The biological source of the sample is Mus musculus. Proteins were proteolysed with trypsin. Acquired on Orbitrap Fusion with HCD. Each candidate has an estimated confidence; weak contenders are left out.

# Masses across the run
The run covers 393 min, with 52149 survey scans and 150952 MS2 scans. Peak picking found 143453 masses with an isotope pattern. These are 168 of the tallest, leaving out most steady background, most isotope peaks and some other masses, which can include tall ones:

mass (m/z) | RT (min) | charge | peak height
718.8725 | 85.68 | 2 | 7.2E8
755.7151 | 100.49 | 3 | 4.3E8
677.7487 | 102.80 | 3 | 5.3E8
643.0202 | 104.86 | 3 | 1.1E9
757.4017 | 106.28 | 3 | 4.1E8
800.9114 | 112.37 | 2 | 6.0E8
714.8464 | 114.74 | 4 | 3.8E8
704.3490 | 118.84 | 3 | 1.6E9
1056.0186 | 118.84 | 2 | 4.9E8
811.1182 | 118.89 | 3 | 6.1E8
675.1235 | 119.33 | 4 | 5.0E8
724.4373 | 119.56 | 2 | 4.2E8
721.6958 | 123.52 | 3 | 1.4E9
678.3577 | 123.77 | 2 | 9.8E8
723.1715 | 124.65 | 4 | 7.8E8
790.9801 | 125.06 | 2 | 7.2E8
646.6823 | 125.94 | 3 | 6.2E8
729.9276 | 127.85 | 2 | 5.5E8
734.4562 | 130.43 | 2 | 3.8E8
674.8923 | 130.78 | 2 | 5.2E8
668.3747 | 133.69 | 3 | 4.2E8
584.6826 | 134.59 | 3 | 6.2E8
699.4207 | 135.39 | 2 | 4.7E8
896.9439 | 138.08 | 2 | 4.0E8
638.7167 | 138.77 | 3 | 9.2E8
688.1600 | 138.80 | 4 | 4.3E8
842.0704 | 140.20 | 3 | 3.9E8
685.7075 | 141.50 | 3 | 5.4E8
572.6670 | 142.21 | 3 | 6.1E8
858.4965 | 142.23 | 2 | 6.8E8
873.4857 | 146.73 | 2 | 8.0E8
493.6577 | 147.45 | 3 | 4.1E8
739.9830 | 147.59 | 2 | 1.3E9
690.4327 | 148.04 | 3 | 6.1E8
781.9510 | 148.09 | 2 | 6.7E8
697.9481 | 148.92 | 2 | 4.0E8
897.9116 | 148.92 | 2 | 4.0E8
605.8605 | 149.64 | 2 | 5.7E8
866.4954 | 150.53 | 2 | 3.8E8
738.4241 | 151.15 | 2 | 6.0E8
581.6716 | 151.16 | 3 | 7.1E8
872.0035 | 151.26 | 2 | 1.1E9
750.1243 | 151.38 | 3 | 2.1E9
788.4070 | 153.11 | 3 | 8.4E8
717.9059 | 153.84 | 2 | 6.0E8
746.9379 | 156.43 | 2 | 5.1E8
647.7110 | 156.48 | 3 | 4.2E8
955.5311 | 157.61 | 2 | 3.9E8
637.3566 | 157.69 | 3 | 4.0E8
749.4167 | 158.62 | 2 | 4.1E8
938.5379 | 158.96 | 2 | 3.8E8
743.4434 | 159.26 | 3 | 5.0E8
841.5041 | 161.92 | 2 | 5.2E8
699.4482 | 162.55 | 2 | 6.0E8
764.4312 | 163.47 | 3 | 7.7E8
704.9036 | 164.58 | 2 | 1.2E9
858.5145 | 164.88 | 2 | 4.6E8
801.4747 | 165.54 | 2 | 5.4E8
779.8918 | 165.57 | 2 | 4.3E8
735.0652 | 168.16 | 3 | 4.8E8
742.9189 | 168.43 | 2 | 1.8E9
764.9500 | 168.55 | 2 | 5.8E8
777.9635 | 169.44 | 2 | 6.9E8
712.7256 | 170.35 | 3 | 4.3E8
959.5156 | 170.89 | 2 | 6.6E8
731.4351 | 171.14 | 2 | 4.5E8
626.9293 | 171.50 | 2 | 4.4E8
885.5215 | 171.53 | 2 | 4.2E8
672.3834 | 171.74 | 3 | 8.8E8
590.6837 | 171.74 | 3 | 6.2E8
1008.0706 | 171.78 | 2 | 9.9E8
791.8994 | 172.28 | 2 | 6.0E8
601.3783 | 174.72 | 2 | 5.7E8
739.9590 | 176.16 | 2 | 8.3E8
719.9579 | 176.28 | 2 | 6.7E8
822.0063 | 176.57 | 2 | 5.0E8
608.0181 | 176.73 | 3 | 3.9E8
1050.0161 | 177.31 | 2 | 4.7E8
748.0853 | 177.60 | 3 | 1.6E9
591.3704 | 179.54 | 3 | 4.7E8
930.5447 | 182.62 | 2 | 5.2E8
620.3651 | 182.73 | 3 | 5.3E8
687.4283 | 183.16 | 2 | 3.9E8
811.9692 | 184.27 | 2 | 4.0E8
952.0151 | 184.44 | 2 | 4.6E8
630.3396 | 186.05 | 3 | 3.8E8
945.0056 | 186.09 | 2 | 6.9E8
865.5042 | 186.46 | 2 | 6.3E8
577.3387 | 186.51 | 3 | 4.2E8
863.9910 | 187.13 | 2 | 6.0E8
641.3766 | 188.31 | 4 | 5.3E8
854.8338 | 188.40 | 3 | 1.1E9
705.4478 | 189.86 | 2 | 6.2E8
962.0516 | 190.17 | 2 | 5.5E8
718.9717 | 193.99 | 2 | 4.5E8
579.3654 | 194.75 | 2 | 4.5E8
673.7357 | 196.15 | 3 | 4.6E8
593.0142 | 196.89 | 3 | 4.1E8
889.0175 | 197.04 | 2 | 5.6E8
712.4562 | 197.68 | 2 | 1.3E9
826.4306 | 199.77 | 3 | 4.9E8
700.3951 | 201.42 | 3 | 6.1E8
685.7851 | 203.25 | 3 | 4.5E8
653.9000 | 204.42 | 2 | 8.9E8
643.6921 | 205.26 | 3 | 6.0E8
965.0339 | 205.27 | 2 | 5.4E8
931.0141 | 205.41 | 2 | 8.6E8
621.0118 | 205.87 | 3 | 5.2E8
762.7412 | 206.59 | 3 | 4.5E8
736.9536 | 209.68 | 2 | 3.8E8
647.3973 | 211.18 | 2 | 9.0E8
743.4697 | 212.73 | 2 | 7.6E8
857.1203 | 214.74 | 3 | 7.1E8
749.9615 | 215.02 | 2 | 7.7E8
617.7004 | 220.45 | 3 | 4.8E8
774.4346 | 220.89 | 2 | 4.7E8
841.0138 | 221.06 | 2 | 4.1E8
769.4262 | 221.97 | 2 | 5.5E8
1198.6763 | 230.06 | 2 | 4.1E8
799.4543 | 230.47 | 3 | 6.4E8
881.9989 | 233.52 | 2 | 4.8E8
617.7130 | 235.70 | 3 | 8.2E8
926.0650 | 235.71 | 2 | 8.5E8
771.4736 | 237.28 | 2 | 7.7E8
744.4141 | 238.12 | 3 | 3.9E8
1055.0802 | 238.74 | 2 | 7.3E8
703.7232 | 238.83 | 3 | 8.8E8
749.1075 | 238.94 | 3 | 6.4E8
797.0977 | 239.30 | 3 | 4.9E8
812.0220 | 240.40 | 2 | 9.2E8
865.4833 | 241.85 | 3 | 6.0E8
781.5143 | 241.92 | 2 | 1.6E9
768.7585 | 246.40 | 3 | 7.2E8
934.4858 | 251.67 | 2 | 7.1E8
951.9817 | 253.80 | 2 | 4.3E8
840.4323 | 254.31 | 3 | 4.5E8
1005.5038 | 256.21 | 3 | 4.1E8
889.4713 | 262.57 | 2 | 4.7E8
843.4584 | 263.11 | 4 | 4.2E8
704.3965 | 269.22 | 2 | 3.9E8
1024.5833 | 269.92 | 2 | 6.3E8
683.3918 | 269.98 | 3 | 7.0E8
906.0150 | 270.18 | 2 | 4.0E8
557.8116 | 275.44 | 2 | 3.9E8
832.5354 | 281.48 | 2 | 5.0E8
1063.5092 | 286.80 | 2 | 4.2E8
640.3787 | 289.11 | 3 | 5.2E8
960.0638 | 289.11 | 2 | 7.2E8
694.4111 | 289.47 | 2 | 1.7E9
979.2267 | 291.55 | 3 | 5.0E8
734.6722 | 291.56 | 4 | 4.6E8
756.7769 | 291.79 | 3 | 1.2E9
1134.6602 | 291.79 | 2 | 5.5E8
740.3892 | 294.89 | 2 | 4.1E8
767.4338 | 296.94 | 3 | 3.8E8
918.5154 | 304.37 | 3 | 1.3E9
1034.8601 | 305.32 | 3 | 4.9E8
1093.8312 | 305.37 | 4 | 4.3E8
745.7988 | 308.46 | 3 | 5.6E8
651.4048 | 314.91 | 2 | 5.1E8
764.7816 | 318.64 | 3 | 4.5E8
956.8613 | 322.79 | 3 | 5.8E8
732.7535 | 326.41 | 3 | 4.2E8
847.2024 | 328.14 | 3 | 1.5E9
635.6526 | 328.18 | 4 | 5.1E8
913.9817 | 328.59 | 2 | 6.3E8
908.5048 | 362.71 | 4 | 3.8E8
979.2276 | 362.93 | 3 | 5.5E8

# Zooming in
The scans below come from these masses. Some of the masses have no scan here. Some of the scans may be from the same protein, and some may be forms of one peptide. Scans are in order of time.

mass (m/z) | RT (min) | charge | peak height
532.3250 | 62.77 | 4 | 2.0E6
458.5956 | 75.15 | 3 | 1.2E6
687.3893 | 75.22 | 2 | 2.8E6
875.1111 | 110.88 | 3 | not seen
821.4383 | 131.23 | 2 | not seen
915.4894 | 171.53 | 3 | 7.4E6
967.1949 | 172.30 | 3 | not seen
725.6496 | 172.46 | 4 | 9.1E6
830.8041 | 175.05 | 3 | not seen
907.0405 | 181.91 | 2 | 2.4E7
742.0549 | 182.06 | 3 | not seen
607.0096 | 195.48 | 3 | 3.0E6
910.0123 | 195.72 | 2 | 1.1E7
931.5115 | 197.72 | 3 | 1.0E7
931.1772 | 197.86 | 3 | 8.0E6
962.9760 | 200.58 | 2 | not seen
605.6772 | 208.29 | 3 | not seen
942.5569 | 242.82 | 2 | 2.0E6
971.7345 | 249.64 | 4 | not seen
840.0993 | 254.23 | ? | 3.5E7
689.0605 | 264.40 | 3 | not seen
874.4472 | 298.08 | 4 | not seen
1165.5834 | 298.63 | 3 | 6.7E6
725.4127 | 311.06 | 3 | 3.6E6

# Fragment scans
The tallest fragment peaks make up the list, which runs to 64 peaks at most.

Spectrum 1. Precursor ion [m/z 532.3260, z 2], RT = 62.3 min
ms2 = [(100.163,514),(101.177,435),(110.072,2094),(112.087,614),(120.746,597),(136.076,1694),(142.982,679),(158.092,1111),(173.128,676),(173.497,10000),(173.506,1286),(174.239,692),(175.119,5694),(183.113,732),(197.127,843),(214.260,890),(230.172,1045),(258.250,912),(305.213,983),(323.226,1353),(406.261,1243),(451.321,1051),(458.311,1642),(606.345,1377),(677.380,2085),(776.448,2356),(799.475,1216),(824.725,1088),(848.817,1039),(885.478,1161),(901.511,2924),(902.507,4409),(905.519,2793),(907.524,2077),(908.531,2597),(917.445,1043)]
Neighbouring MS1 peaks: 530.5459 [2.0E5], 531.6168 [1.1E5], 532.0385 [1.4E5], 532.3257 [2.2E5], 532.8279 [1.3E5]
What each peak is:
175.119 y1 +R
458.311 y4 +AVI
406.261 b1 +(+304.21)-T
606.345 b3 +AE
677.380 b4 +A
776.448 b5 +V
158.092 y1-NH3
112.087 immonium R-NH3
305.213 cleaved tag
Call: (+304.21)-TAEAVIR
Posterior probability: 0.95

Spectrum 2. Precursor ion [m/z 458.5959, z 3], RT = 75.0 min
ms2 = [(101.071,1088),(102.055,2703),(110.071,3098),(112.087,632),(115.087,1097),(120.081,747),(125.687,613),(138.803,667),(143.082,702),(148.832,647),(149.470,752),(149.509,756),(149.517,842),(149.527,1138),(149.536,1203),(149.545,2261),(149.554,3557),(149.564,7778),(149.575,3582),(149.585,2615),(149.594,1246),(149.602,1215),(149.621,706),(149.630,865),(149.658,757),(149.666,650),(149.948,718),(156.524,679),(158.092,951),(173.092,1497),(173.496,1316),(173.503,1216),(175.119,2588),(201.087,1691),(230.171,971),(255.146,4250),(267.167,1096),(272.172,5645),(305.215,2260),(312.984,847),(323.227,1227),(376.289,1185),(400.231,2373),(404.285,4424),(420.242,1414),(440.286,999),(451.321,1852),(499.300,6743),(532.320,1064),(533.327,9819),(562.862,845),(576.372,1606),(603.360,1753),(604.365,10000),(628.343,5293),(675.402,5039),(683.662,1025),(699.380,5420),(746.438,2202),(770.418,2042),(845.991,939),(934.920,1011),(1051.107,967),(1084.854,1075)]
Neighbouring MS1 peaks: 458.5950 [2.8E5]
What each peak is:
175.119 y1 +R
272.172 y2 +P
400.231 y3 +Q
499.300 y4 +V
628.343 y5 +E
699.380 y6 +A
770.418 y7 +A
404.285 b1 +(+304.21)-V
533.327 b2 +E
604.365 b3 +A
675.402 b4 +A
746.438 b5 +A
158.092 y1-NH3
255.146 y2-NH3
376.289 a1
576.372 a3
115.087 int. AA-CO
143.082 int. AA
173.092 int. EA-CO
201.087 int. EA
101.071 immonium Q
102.055 immonium E
112.087 immonium R-NH3
305.215 cleaved tag
Call: (+304.21)-VEAAAEVQPR
Posterior probability: 0.99

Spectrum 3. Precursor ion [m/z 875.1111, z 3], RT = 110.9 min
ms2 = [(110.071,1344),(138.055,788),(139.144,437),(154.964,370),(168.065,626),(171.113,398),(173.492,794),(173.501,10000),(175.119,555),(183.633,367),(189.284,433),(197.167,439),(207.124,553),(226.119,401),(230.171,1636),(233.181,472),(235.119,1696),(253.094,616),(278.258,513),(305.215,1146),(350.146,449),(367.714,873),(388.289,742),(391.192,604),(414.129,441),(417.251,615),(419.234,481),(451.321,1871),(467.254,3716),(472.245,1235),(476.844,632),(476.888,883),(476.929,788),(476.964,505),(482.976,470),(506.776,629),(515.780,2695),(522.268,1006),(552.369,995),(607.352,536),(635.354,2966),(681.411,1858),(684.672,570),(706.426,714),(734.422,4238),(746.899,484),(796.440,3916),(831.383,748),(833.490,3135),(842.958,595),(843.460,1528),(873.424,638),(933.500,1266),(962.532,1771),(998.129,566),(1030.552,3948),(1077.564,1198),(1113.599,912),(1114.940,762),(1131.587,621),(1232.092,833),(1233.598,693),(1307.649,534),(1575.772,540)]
What each peak is:
451.321 y1 +K(+304.21)
552.369 y2 +T
681.411 y3 +E
796.440 y4 +D
933.500 y5 +H
467.254 y5^2
1030.552 y6 +P
515.780 y6^2
522.268 b2 +(+304.21)-GC(+57.02)
635.354 b3 +L
734.422 b4 +V
833.490 b5 +V
962.532 b6 +E
1077.564 b7 +D
506.776 y6-H2O^2
1113.599 y7-H2O
1575.772 b12-H2O
607.352 a3
706.426 a4
207.124 int. PH-CO
235.119 int. PH
253.094 int. HD
350.146 int. PHD
110.071 immonium H
305.215 cleaved tag
Call: (+304.21)-GC(+57.02)LVVEDNDSVTPHDETK(+304.21)
Posterior probability: 0.99

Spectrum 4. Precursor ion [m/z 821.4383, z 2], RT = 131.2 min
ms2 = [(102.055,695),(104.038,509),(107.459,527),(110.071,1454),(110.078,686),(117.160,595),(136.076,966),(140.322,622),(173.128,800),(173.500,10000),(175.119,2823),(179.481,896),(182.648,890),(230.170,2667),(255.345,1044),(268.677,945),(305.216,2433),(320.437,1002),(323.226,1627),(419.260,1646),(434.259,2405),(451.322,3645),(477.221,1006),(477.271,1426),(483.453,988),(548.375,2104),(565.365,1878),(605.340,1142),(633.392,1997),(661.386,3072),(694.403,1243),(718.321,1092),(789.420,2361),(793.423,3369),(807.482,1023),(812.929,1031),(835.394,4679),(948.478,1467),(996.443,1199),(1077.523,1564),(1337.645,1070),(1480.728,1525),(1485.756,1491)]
What each peak is:
451.322 y1 +K(+304.21)
565.365 y2 +N
694.403 y3 +E
419.260 b1 +(+304.21)-N
605.340 b2 +W
835.394 b4 +DD
948.478 b5 +I
1077.523 b6 +E
812.929 prec-NH3^2
102.055 immonium E
305.216 cleaved tag
Call: (+304.21)-NWDDIENK(+304.21)
Posterior probability: 0.99

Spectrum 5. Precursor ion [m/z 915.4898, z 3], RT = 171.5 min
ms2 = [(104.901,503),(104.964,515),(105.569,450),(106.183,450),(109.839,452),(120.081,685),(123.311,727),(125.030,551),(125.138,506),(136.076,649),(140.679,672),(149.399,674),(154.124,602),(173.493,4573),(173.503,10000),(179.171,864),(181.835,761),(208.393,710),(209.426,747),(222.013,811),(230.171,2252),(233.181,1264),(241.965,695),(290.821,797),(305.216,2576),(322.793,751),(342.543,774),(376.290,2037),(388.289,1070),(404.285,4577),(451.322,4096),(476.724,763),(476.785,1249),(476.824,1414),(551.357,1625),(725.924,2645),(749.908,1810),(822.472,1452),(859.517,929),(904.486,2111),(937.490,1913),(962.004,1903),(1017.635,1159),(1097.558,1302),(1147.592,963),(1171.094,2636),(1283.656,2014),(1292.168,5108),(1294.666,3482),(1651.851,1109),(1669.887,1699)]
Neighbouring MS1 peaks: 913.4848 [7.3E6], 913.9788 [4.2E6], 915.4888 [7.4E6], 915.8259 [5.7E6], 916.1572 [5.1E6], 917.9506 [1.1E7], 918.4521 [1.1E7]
What each peak is:
451.322 y1 +K(+304.21)
1017.635 y6
725.924 y9^2 +YNR
904.486 y12^2 +NQD
962.004 y13^2 +D
1097.558 y16^2 +GVD
1171.094 y17^2 +F
404.285 b1 +(+304.21)-V
551.357 b2 +F
822.472 b5 +GVD
937.490 b6 +D
1147.592 b17^2
376.290 a1
120.081 immonium F
136.076 immonium Y
305.216 cleaved tag
Call: (+304.21)-VFGVDDNQDYNRPIINEK(+304.21)
Posterior probability: 0.90

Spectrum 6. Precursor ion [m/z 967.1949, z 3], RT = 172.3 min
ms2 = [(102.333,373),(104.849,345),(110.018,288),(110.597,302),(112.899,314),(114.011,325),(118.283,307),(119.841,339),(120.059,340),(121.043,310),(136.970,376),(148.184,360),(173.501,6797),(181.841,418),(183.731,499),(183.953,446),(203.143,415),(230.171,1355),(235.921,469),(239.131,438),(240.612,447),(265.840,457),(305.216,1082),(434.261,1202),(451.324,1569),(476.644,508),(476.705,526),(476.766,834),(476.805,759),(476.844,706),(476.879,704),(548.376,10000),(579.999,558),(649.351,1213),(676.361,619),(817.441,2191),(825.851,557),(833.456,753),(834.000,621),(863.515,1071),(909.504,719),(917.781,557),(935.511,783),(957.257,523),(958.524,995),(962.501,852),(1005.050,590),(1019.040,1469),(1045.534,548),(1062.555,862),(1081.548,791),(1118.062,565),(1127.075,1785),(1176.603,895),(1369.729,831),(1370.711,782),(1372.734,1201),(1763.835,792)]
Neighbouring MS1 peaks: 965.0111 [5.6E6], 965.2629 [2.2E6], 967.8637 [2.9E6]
What each peak is:
451.324 y1 +K(+304.21)
548.376 y2 +P
863.515 y5 +SEV
834.000 y9^2
434.261 b1 +(+304.21)-E
676.361 b5
833.456 b11^2
962.501 b13^2 +EE
1019.040 b14^2 +I
1062.555 b15^2 +S
1127.075 b16^2 +E
1176.603 b17^2 +V
1118.062 b16-H2O^2
305.216 cleaved tag
Call: (+304.21)-EGGGAVEEEAK(+304.21)EEISEVPK(+304.21)
Posterior probability: 0.99

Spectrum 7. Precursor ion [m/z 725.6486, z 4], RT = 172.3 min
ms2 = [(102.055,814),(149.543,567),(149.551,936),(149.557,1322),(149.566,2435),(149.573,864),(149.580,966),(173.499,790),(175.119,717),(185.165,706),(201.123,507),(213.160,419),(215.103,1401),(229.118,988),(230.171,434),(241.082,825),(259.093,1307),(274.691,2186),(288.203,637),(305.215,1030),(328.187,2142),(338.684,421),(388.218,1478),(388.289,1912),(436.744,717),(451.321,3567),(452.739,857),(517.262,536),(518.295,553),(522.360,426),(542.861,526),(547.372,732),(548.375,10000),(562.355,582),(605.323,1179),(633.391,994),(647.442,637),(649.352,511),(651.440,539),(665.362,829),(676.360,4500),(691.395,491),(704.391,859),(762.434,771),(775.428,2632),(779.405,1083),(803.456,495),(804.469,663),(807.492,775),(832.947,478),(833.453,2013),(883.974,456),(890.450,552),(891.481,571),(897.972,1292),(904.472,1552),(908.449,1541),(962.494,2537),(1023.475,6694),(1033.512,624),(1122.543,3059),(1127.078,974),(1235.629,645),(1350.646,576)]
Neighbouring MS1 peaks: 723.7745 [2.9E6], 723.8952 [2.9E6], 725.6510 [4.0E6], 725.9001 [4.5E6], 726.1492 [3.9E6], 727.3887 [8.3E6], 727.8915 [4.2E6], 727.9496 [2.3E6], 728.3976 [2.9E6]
Same neutral mass as scan 6, in a different charge state and at about the same time. The peaks in common include that scan's b5, b11^2, b13^2, b16^2, y1 and y2.
What each peak is:
451.321 y1 +K(+304.21)
548.375 y2 +P
274.691 y2^2
647.442 y3 +V
605.323 b4
676.360 b5 +A
775.428 b6 +V
904.472 b7 +E
1033.512 b8 +E
833.453 b11^2 +EAK(+304.21)
897.972 b12^2 +E
962.494 b13^2 +E
1127.078 b16^2 +ISE
633.391 int. EAK(+304.21)
691.395 int. K(+304.21)EE
762.434 int. EEAK(+304.21)
102.055 immonium E
305.215 cleaved tag
Call: (+304.21)-EGGGAVEEEAK(+304.21)EEISEVPK(+304.21)
Posterior probability: 0.99

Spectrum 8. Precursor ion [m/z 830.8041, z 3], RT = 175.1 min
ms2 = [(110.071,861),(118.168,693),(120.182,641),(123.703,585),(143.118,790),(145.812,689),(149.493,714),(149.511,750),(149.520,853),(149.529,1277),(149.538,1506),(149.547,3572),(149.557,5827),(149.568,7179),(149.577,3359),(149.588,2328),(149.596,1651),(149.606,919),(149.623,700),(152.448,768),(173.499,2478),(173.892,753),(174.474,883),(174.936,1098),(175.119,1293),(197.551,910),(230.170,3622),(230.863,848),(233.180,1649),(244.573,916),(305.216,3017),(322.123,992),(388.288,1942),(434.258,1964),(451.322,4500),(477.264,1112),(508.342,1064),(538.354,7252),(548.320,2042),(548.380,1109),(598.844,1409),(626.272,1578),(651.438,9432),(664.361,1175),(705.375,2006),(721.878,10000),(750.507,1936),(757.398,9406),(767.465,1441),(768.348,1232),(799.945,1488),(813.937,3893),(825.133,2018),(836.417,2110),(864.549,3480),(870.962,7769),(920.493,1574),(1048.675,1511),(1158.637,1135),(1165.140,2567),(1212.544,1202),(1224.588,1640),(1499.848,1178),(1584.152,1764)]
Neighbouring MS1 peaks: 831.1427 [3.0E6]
What each peak is:
451.322 y1 +K(+304.21)
538.354 y2 +S
651.438 y3 +L
750.507 y4 +V
864.549 y5 +N
1048.675 y7 +AI
434.258 b1 +(+304.21)-E
548.320 b4^2 +NK(+304.21)D
598.844 b5^2 +T
664.361 b6^2 +M
721.878 b7^2 +D
757.398 b8^2 +A
813.937 b9^2 +I
870.962 b10^2 +N
920.493 b11^2 +V
825.133 prec-NH3^3
305.216 cleaved tag
Call: (+304.21)-ENK(+304.21)DTMDAINVLSK(+304.21)
Posterior probability: 0.99

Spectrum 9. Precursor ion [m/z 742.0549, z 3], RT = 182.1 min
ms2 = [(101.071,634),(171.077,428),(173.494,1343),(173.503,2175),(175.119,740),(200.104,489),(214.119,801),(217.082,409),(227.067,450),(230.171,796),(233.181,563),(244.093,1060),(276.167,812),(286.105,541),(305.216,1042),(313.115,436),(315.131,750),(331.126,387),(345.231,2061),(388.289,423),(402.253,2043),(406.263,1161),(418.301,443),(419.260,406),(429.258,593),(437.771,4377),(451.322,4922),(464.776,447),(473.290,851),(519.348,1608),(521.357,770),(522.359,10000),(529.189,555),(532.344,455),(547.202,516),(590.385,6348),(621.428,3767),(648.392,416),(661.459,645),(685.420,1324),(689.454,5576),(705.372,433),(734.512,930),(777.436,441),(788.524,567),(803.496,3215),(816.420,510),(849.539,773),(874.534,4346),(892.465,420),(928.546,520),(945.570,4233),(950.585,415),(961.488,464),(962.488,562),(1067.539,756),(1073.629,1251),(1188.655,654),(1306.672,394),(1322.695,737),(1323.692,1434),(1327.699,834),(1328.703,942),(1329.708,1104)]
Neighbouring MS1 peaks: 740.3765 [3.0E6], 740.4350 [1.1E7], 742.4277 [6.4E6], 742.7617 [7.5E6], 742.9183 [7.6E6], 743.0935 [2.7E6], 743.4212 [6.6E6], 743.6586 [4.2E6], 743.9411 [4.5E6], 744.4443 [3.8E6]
What each peak is:
175.119 y1 +R
705.372 y6
961.488 y8 +QQ
419.260 b1 +(+304.21)-N
532.344 b2 +I
101.071 immonium Q
305.216 cleaved tag
962.488 y8 M+1
Call: (+304.21)-NITGTDEQVQQAMQSLR selected as M+1
Posterior probability: 0.30

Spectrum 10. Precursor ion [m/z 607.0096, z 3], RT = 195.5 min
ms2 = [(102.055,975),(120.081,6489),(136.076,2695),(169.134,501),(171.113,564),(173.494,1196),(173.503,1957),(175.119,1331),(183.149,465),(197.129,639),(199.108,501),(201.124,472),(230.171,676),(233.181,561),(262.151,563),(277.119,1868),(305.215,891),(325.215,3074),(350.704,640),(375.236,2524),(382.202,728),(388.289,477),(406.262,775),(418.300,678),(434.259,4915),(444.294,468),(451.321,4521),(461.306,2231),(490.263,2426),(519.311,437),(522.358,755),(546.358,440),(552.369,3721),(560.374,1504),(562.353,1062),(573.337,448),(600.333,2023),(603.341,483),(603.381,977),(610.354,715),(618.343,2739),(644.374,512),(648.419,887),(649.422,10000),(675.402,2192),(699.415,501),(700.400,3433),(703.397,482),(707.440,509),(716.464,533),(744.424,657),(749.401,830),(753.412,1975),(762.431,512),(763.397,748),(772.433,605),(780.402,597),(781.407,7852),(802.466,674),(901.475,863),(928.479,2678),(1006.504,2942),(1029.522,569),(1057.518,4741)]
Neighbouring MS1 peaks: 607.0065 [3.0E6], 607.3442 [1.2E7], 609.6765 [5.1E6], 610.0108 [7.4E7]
What each peak is:
451.321 y1 +K(+304.21)
552.369 y2 +T
649.422 y3 +P
325.215 y3^2
434.259 b1 +(+304.21)-E
618.343 b3 +PS
781.407 b4 +Y
928.479 b5 +F
1057.518 b6 +E
600.333 b3-H2O
763.397 b4-H2O
406.262 a1
753.412 a4
1029.522 a6
171.113 int. PT-CO
199.108 int. PT
277.119 int. FE
102.055 immonium E
120.081 immonium F
136.076 immonium Y
305.215 cleaved tag
Call: (+304.21)-EPSYFEIPTK(+304.21)
Posterior probability: 0.99
Likely co-fragmented peptide: (+304.21)-IQGLTVEQAEAVVR, charge 3, m/z 606.35; its peaks: y1 175.119, y4 444.294, b2 546.358, y5 573.337, b3 603.381, y6 644.374, b4 716.464, y7 772.433, y8 901.475

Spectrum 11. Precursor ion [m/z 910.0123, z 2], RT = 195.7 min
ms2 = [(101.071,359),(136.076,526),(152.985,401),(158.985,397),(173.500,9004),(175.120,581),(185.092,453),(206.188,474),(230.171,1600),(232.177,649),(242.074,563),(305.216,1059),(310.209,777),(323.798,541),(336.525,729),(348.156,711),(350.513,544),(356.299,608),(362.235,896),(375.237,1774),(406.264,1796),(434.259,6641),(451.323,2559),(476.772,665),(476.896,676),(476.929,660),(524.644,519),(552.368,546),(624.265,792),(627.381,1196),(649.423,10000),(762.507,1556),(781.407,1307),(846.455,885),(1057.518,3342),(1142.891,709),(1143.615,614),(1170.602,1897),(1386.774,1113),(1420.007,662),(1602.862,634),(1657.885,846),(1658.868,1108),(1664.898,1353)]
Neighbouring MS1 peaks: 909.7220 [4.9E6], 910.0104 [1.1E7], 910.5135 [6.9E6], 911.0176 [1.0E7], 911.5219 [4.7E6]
Same neutral mass as scan 10, in a different charge state and at about the same time. The peaks in common include scan 10's b1, b4, b6, y1, y2 and y3.
What each peak is:
451.323 y1 +K(+304.21)
552.368 y2 +T
649.423 y3 +P
762.507 y4 +I
434.259 b1 +(+304.21)-E
781.407 b4 +PSY
1057.518 b6 +FE
1170.602 b7 +I
406.264 a1
185.092 int. PS
348.156 int. PSY
624.265 int. PSYFE
136.076 immonium Y
305.216 cleaved tag
Call: (+304.21)-EPSYFEIPTK(+304.21)
Posterior probability: 0.99

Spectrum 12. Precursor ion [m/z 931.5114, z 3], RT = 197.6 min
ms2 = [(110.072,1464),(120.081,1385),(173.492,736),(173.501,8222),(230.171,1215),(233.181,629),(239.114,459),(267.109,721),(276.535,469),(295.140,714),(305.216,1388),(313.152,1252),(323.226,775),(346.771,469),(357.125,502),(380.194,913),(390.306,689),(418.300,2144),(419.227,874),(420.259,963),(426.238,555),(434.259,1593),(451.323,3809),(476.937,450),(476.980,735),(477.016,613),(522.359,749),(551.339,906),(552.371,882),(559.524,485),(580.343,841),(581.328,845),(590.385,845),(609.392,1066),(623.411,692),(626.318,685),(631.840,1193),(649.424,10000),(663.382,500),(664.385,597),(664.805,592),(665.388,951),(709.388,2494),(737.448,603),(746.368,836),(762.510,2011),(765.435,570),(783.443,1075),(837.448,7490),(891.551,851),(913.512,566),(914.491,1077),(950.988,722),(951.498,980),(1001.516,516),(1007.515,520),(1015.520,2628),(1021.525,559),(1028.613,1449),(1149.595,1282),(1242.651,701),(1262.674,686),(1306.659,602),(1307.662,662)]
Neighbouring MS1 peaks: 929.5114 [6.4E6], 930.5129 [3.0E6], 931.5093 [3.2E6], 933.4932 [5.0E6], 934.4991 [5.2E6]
What each peak is:
451.323 y1 +K(+304.21)
552.371 y2 +T
649.424 y3 +P
762.510 y4 +I
891.551 y5 +E
1028.613 y6 +H
665.388 y9^2 +STI
765.435 y11^2 +AE
434.259 b1 +(+304.21)-E
581.328 b2 +F
709.388 b3 +Q
837.448 b4 +Q
1021.525 b6 +PS
1149.595 b7 +Q
1262.674 b8 +I
950.988 b14^2
1015.520 b15^2 +E
239.114 int. HE-CO
267.109 int. HE
295.140 int. QPS-H2O
313.152 int. QPS
380.194 int. IHE
426.238 int. PSQI
626.318 int. PSQIAE
110.072 immonium H
120.081 immonium F
305.216 cleaved tag
951.498 b14^2 M+1
Call: (+304.21)-EFQQPSQIAESTIHEIPTK(+304.21) selected as M+1
Posterior probability: 0.99

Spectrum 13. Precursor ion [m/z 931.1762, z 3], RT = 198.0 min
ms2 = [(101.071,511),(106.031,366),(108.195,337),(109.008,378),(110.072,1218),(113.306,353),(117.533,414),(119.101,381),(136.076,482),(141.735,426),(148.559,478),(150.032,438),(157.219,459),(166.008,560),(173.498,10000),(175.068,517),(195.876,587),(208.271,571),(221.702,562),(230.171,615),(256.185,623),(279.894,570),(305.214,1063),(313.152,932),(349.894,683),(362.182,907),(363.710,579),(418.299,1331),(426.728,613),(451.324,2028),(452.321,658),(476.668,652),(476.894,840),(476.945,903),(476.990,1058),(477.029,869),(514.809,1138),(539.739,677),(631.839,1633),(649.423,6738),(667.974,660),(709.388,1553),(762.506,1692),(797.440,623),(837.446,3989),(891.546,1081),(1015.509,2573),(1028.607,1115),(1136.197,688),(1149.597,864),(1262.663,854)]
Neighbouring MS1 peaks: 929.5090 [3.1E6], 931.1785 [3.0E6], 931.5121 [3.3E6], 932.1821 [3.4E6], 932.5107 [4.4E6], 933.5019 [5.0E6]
What each peak is:
451.324 y1 +K(+304.21)
649.423 y3 +PT
762.506 y4 +I
891.546 y5 +E
1028.607 y6 +H
514.809 y6^2
709.388 b3 +(+304.21)-EFQ
837.446 b4 +Q
1149.597 b7 +PSQ
1262.663 b8 +I
1015.509 b15^2
313.152 int. QPS
101.071 immonium Q
110.072 immonium H
305.214 cleaved tag
Call: (+304.21)-EFQQPSQIAESTIHEIPTK(+304.21)
Posterior probability: 0.99

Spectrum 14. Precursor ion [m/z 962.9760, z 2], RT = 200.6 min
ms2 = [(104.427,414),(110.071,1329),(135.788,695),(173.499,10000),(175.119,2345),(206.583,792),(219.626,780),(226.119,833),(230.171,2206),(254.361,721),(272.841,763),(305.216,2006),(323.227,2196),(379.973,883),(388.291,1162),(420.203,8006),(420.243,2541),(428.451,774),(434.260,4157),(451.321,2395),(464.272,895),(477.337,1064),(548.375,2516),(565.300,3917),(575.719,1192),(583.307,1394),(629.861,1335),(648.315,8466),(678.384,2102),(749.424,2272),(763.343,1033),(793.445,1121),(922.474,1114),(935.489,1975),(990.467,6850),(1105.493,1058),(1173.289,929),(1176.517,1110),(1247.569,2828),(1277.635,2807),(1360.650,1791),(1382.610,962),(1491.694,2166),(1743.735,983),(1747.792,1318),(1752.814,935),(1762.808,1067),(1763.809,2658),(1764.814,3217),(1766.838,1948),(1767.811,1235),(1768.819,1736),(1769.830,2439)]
What each peak is:
175.119 y1 +R
420.203 y3 +NM
648.315 y5 +ID
763.343 y6 +D
990.467 y8 +NL
1105.493 y9 +D
1176.517 y10 +A
1247.569 y11 +A
1360.650 y12 +L
1491.694 y13 +M
434.260 b1 +(+304.21)-E
565.300 b2 +M
678.384 b3 +L
749.424 b4 +A
935.489 b6 +AD
1277.635 b9 +NLD
305.216 cleaved tag
Call: (+304.21)-EMLAADNLDIDNMR
Posterior probability: 0.99

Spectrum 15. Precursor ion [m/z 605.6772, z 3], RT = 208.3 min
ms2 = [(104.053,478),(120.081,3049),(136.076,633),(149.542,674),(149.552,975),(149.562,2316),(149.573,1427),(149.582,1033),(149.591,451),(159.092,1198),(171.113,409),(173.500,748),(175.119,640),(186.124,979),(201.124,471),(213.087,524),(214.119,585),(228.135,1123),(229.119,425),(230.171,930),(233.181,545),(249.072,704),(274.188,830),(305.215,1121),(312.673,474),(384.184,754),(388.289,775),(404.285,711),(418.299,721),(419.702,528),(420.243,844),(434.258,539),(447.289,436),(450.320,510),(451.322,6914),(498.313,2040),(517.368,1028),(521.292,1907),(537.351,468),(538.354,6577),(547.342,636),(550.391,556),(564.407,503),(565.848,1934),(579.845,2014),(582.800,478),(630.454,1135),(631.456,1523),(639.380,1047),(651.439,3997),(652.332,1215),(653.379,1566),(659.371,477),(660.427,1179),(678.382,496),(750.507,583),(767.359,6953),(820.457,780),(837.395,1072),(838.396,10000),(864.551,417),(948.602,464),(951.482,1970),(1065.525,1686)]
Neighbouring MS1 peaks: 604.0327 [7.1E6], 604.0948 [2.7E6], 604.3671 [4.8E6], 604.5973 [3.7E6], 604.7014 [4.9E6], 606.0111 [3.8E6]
Against scan 8, this peptide measures about 675.38 Da lighter. The peaks in common include scan 8's y1, y2, y3, y4 and y5.
What each peak is:
451.322 y1 +K(+304.21)
538.354 y2 +S
651.439 y3 +L
750.507 y4 +V
864.551 y5 +N
420.243 b1 +(+304.21)-D
521.292 b2 +T
652.332 b3 +M
767.359 b4 +D
838.396 b5 +A
951.482 b6 +I
1065.525 b7 +N
186.124 int. NV-CO
201.124 int. LS
214.119 int. NV
228.135 int. IN
104.053 immonium M
305.215 cleaved tag
Call: (+304.21)-DTMDAINVLSK(+304.21)
Posterior probability: 0.99

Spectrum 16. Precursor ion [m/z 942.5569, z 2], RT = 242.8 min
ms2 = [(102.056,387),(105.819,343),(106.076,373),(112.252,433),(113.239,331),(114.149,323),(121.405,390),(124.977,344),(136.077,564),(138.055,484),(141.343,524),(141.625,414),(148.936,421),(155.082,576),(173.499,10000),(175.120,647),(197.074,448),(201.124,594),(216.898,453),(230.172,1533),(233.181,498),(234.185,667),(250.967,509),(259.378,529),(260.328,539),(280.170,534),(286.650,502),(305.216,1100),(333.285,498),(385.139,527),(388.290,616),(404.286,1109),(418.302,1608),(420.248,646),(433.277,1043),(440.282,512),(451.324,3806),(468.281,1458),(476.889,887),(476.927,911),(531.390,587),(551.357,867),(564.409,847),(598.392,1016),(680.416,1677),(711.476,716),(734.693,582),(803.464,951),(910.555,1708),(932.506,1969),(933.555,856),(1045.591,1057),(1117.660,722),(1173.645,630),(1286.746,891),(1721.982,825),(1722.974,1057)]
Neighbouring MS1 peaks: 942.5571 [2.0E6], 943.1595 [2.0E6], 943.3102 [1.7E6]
What each peak is:
451.324 y1 +K(+304.21)
598.392 y2 +F
711.476 y3 +L
433.277 b1 +(+304.21)-Q
803.464 b4 +QLE
932.506 b5 +E
1045.591 b6 +L
1173.645 b7 +Q
1286.746 b8 +L
933.555 prec-H2O^2
102.056 immonium E
305.216 cleaved tag
Call: (+304.21)-QQLEELQLFK(+304.21)
Posterior probability: 0.99

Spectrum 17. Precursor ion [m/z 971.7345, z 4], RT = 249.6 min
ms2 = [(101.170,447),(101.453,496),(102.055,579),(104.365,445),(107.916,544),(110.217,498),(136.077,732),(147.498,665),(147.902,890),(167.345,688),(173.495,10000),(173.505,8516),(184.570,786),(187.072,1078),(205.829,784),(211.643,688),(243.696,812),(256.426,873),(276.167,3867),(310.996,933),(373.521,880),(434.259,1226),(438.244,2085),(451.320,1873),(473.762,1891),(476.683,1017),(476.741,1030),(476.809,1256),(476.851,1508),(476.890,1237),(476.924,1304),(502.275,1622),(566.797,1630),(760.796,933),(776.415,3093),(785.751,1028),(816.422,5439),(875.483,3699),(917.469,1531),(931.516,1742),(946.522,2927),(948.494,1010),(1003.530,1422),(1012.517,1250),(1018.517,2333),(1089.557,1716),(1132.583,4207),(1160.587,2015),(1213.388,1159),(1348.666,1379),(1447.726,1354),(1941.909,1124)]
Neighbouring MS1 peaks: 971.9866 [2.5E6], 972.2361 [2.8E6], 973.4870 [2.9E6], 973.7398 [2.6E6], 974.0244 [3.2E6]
What each peak is:
276.167 y2 +TR
816.422 y8
917.469 y9 +T
1018.517 y10 +T
1089.557 y11 +A
1160.587 y12 +A
1348.666 y14 +ST
434.259 b1 +(+304.21)-E
776.415 b4 +IND
875.483 b5 +V
946.522 b6 +A
1003.530 b7 +G
1132.583 b8 +E
1447.726 b11 +IDS
102.055 immonium E
Call: (+304.21)-EINDVAGEIDSVTSSGTAPSTTVSTAATTPGSAIDTR
Posterior probability: 0.90

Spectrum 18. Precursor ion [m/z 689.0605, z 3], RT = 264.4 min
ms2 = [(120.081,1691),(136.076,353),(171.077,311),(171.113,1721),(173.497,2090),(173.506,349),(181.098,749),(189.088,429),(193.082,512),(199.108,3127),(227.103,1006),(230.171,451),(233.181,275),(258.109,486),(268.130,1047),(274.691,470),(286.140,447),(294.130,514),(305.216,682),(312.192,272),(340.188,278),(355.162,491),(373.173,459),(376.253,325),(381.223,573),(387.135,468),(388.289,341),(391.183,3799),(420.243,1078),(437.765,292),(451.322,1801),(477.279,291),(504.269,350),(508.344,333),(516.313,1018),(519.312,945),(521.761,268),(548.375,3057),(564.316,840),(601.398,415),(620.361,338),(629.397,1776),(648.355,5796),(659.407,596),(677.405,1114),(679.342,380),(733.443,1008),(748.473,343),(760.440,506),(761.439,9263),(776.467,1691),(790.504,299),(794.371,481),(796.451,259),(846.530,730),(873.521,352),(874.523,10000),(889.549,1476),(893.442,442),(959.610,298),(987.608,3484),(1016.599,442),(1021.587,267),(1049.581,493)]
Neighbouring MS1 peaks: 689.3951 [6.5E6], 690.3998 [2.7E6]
What each peak is:
451.322 y1 +K(+304.21)
548.375 y2 +P
274.691 y2^2
790.504 y4 +IE
1016.599 y6 +PE
516.313 b2 +(+304.21)-PN
629.397 b3 +I
776.467 b4 +F
889.549 b5 +L
1049.581 b6 +C(+57.02)
659.407 y3-H2O
601.398 a3
748.473 a4
1021.587 a6
340.188 int. PEI
387.135 int. C(+57.02)PE
120.081 immonium F
305.216 cleaved tag
Call: (+304.21)-PNIFLC(+57.02)PEIEPK(+304.21)
Posterior probability: 0.99

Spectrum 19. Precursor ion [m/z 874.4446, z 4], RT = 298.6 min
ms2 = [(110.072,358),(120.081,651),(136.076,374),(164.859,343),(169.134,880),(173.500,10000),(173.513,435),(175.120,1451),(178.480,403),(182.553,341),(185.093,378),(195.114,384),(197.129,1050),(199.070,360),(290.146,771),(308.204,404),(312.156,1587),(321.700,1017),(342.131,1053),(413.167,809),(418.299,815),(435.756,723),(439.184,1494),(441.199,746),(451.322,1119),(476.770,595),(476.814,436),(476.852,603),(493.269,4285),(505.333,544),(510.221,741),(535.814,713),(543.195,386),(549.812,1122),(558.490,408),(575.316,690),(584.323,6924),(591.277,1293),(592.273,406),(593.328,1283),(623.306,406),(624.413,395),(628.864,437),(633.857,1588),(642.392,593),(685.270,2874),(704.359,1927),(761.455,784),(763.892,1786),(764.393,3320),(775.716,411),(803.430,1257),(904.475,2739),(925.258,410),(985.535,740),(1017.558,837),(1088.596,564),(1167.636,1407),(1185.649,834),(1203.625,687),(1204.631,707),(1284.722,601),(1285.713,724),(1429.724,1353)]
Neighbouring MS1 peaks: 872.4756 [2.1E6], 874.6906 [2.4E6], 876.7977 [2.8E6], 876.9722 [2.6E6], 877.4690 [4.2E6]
What each peak is:
175.120 y1 +R
290.146 y2 +D
591.277 y5 +TAE
704.359 y6 +L
803.430 y7 +V
904.475 y8 +T
1017.558 y9 +L
1088.596 y10 +A
1203.625 y11 +D
1429.724 y13 +PE
763.892 y14^2 +P
418.299 b1 +(+304.21)-I
505.333 b2 +S
642.392 b3 +H
321.700 b3^2
435.756 b5^2 +LD
985.535 b6 +D
493.269 b6^2
549.812 b7^2 +L
1185.649 b8 +S
593.328 b8^2
1284.722 b9 +V
1167.636 b8-H2O
584.323 b8-H2O^2
633.857 b9-H2O^2
169.134 int. VP-CO
195.114 int. PP
197.129 int. VP
312.156 int. PVD
342.131 int. EDP
413.167 int. PEDA
439.184 int. EDPP
441.199 int. PVDE
510.221 int. PPEDA
623.306 int. PPEDAL
685.270 int. PVDEED
110.072 immonium H
1204.631 y11 M+1
Call: (+304.21)-ISHLDDLSVPVDEEDPPEDALTVLTAEDR
Posterior probability: 0.99

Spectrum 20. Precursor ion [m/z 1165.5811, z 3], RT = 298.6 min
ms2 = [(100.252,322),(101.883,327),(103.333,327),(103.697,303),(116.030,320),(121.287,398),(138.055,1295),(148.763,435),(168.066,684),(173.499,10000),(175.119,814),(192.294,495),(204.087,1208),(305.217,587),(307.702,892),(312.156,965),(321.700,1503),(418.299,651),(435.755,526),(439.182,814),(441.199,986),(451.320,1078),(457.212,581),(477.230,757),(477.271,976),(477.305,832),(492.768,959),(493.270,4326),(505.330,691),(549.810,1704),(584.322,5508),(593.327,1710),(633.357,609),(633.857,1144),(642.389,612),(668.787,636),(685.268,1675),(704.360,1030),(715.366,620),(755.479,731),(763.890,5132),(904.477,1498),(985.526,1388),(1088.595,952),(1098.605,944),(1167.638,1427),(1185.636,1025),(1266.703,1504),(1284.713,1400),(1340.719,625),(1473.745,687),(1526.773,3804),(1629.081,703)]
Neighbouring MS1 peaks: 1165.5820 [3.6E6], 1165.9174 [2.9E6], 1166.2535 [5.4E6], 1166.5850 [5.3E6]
The same neutral mass as scan 19, in a different charge state and at about the same time. Recurring here: scan 19's b8, b8^2, b9, y1, y6, y8, y10 and y14^2.
What each peak is:
175.119 y1 +R
704.360 y6
904.477 y8 +TV
1088.595 y10 +AL
715.366 y13^2 +PED
1526.773 y14 +P
763.890 y14^2
418.299 b1 +(+304.21)-I
505.330 b2 +S
642.389 b3 +H
321.700 b3^2
755.479 b4 +L
435.755 b5^2 +D
985.526 b6 +D
493.270 b6^2
1098.605 b7 +L
549.810 b7^2
1185.636 b8 +S
593.327 b8^2
1284.713 b9 +V
1167.638 b8-H2O
584.322 b8-H2O^2
1266.703 b9-H2O
633.857 b9-H2O^2
312.156 int. PVD
439.182 int. EDPP
441.199 int. PVDE
685.268 int. PVDEED
305.217 cleaved tag
Call: (+304.21)-ISHLDDLSVPVDEEDPPEDALTVLTAEDR
Posterior probability: 0.99

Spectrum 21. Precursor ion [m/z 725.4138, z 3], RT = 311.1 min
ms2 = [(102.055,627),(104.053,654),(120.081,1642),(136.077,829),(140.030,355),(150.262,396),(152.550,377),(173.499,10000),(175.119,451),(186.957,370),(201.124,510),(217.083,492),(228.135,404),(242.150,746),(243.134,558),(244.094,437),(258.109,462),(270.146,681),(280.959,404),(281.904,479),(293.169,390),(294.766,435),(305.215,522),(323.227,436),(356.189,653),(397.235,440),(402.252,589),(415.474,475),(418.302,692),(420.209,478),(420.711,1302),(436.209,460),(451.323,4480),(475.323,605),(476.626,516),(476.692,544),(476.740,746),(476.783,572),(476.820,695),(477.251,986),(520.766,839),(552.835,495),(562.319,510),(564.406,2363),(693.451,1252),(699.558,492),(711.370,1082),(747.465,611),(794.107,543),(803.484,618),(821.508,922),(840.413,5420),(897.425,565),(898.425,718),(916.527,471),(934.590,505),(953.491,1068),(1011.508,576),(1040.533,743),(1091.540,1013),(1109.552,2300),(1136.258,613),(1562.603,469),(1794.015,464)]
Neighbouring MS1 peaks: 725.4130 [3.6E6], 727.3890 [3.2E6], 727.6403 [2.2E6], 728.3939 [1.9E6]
What each peak is:
451.323 y1 +K(+304.21)
564.406 y2 +L
693.451 y3 +E
821.508 y4 +Q
934.590 y5 +L
711.370 b4
840.413 b5 +E
953.491 b6 +I
1040.533 b7 +S
402.252 y4-H2O^2
562.319 b3-H2O
1109.552 b8-H2O
102.055 immonium E
104.053 immonium M
305.215 cleaved tag
Call: (+304.21)-TSSMEISSILQELK(+304.21)
Posterior probability: 0.99

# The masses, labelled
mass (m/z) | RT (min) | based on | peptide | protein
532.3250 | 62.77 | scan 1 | (+304.21)-TAEAVIR | Cep170
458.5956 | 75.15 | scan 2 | (+304.21)-VEAAAEVQPR | Cep170
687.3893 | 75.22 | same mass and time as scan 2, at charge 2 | (+304.21)-VEAAAEVQPR | Cep170
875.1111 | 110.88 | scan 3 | (+304.21)-GC(+57.02)LVVEDNDSVTPHDETK(+304.21) | Pus7
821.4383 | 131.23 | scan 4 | (+304.21)-NWDDIENK(+304.21) | Cep170
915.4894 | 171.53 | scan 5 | (+304.21)-VFGVDDNQDYNRPIINEK(+304.21) | Cep170
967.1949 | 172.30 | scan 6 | (+304.21)-EGGGAVEEEAK(+304.21)EEISEVPK(+304.21) | Smarcc2
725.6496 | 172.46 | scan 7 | (+304.21)-EGGGAVEEEAK(+304.21)EEISEVPK(+304.21) | Smarcc2
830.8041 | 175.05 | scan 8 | (+304.21)-ENK(+304.21)DTMDAINVLSK(+304.21) | Pus7
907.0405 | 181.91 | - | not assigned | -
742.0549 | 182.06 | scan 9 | (+304.21)-NITGTDEQVQQAMQSLR selected as M+1 (only a guess) | Pus7, if the peptide is right
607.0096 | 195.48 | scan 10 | (+304.21)-EPSYFEIPTK(+304.21) | Cep170 (or a close relative)
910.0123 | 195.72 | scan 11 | (+304.21)-EPSYFEIPTK(+304.21) | Cep170 (or a close relative)
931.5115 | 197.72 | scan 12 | (+304.21)-EFQQPSQIAESTIHEIPTK(+304.21) selected as M+1 | Cep170
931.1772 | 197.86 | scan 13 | (+304.21)-EFQQPSQIAESTIHEIPTK(+304.21) | Cep170
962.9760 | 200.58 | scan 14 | (+304.21)-EMLAADNLDIDNMR | Pus7
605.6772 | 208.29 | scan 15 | (+304.21)-DTMDAINVLSK(+304.21) | Pus7
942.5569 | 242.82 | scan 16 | (+304.21)-QQLEELQLFK(+304.21) | Pus7
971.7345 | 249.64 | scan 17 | (+304.21)-EINDVAGEIDSVTSSGTAPSTTVSTAATTPGSAIDTR | Cep170
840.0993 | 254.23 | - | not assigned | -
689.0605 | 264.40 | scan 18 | (+304.21)-PNIFLC(+57.02)PEIEPK(+304.21) | Smarcc2
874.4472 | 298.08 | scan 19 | (+304.21)-ISHLDDLSVPVDEEDPPEDALTVLTAEDR | Pus7
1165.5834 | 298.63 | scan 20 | (+304.21)-ISHLDDLSVPVDEEDPPEDALTVLTAEDR | Pus7
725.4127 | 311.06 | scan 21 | (+304.21)-TSSMEISSILQELK(+304.21) | Cep170

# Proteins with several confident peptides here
- Scans 1, 2, 4, 5, 10, 11, 12, 13, 17 and 21: 8 peptides of Centrosomal protein of 170 kDa (Cep170, Q6A065). These scans cover residues 143-152, 236-264, 520-537, 1170-1176, 1305-1341, 1449-1456 and 1468-1481 of its 1588 residues. 1 of the peptides could also come from a close relative.
- Scans 3, 8, 14, 15, 16, 19 and 20: 6 peptides of Pseudouridylate synthase 7 homolog (Pus7, Q91VU7). These scans cover residues 11-28, 147-185, 264-277 and 548-561 of its 660 residues. Scan 9 may belong here too.
- Scans 6, 7 and 18: 2 peptides of SWI/SNF complex subunit SMARCC2 (Smarcc2, Q6PDG5). These scans cover residues 140-151 and 777-795 of its 1213 residues.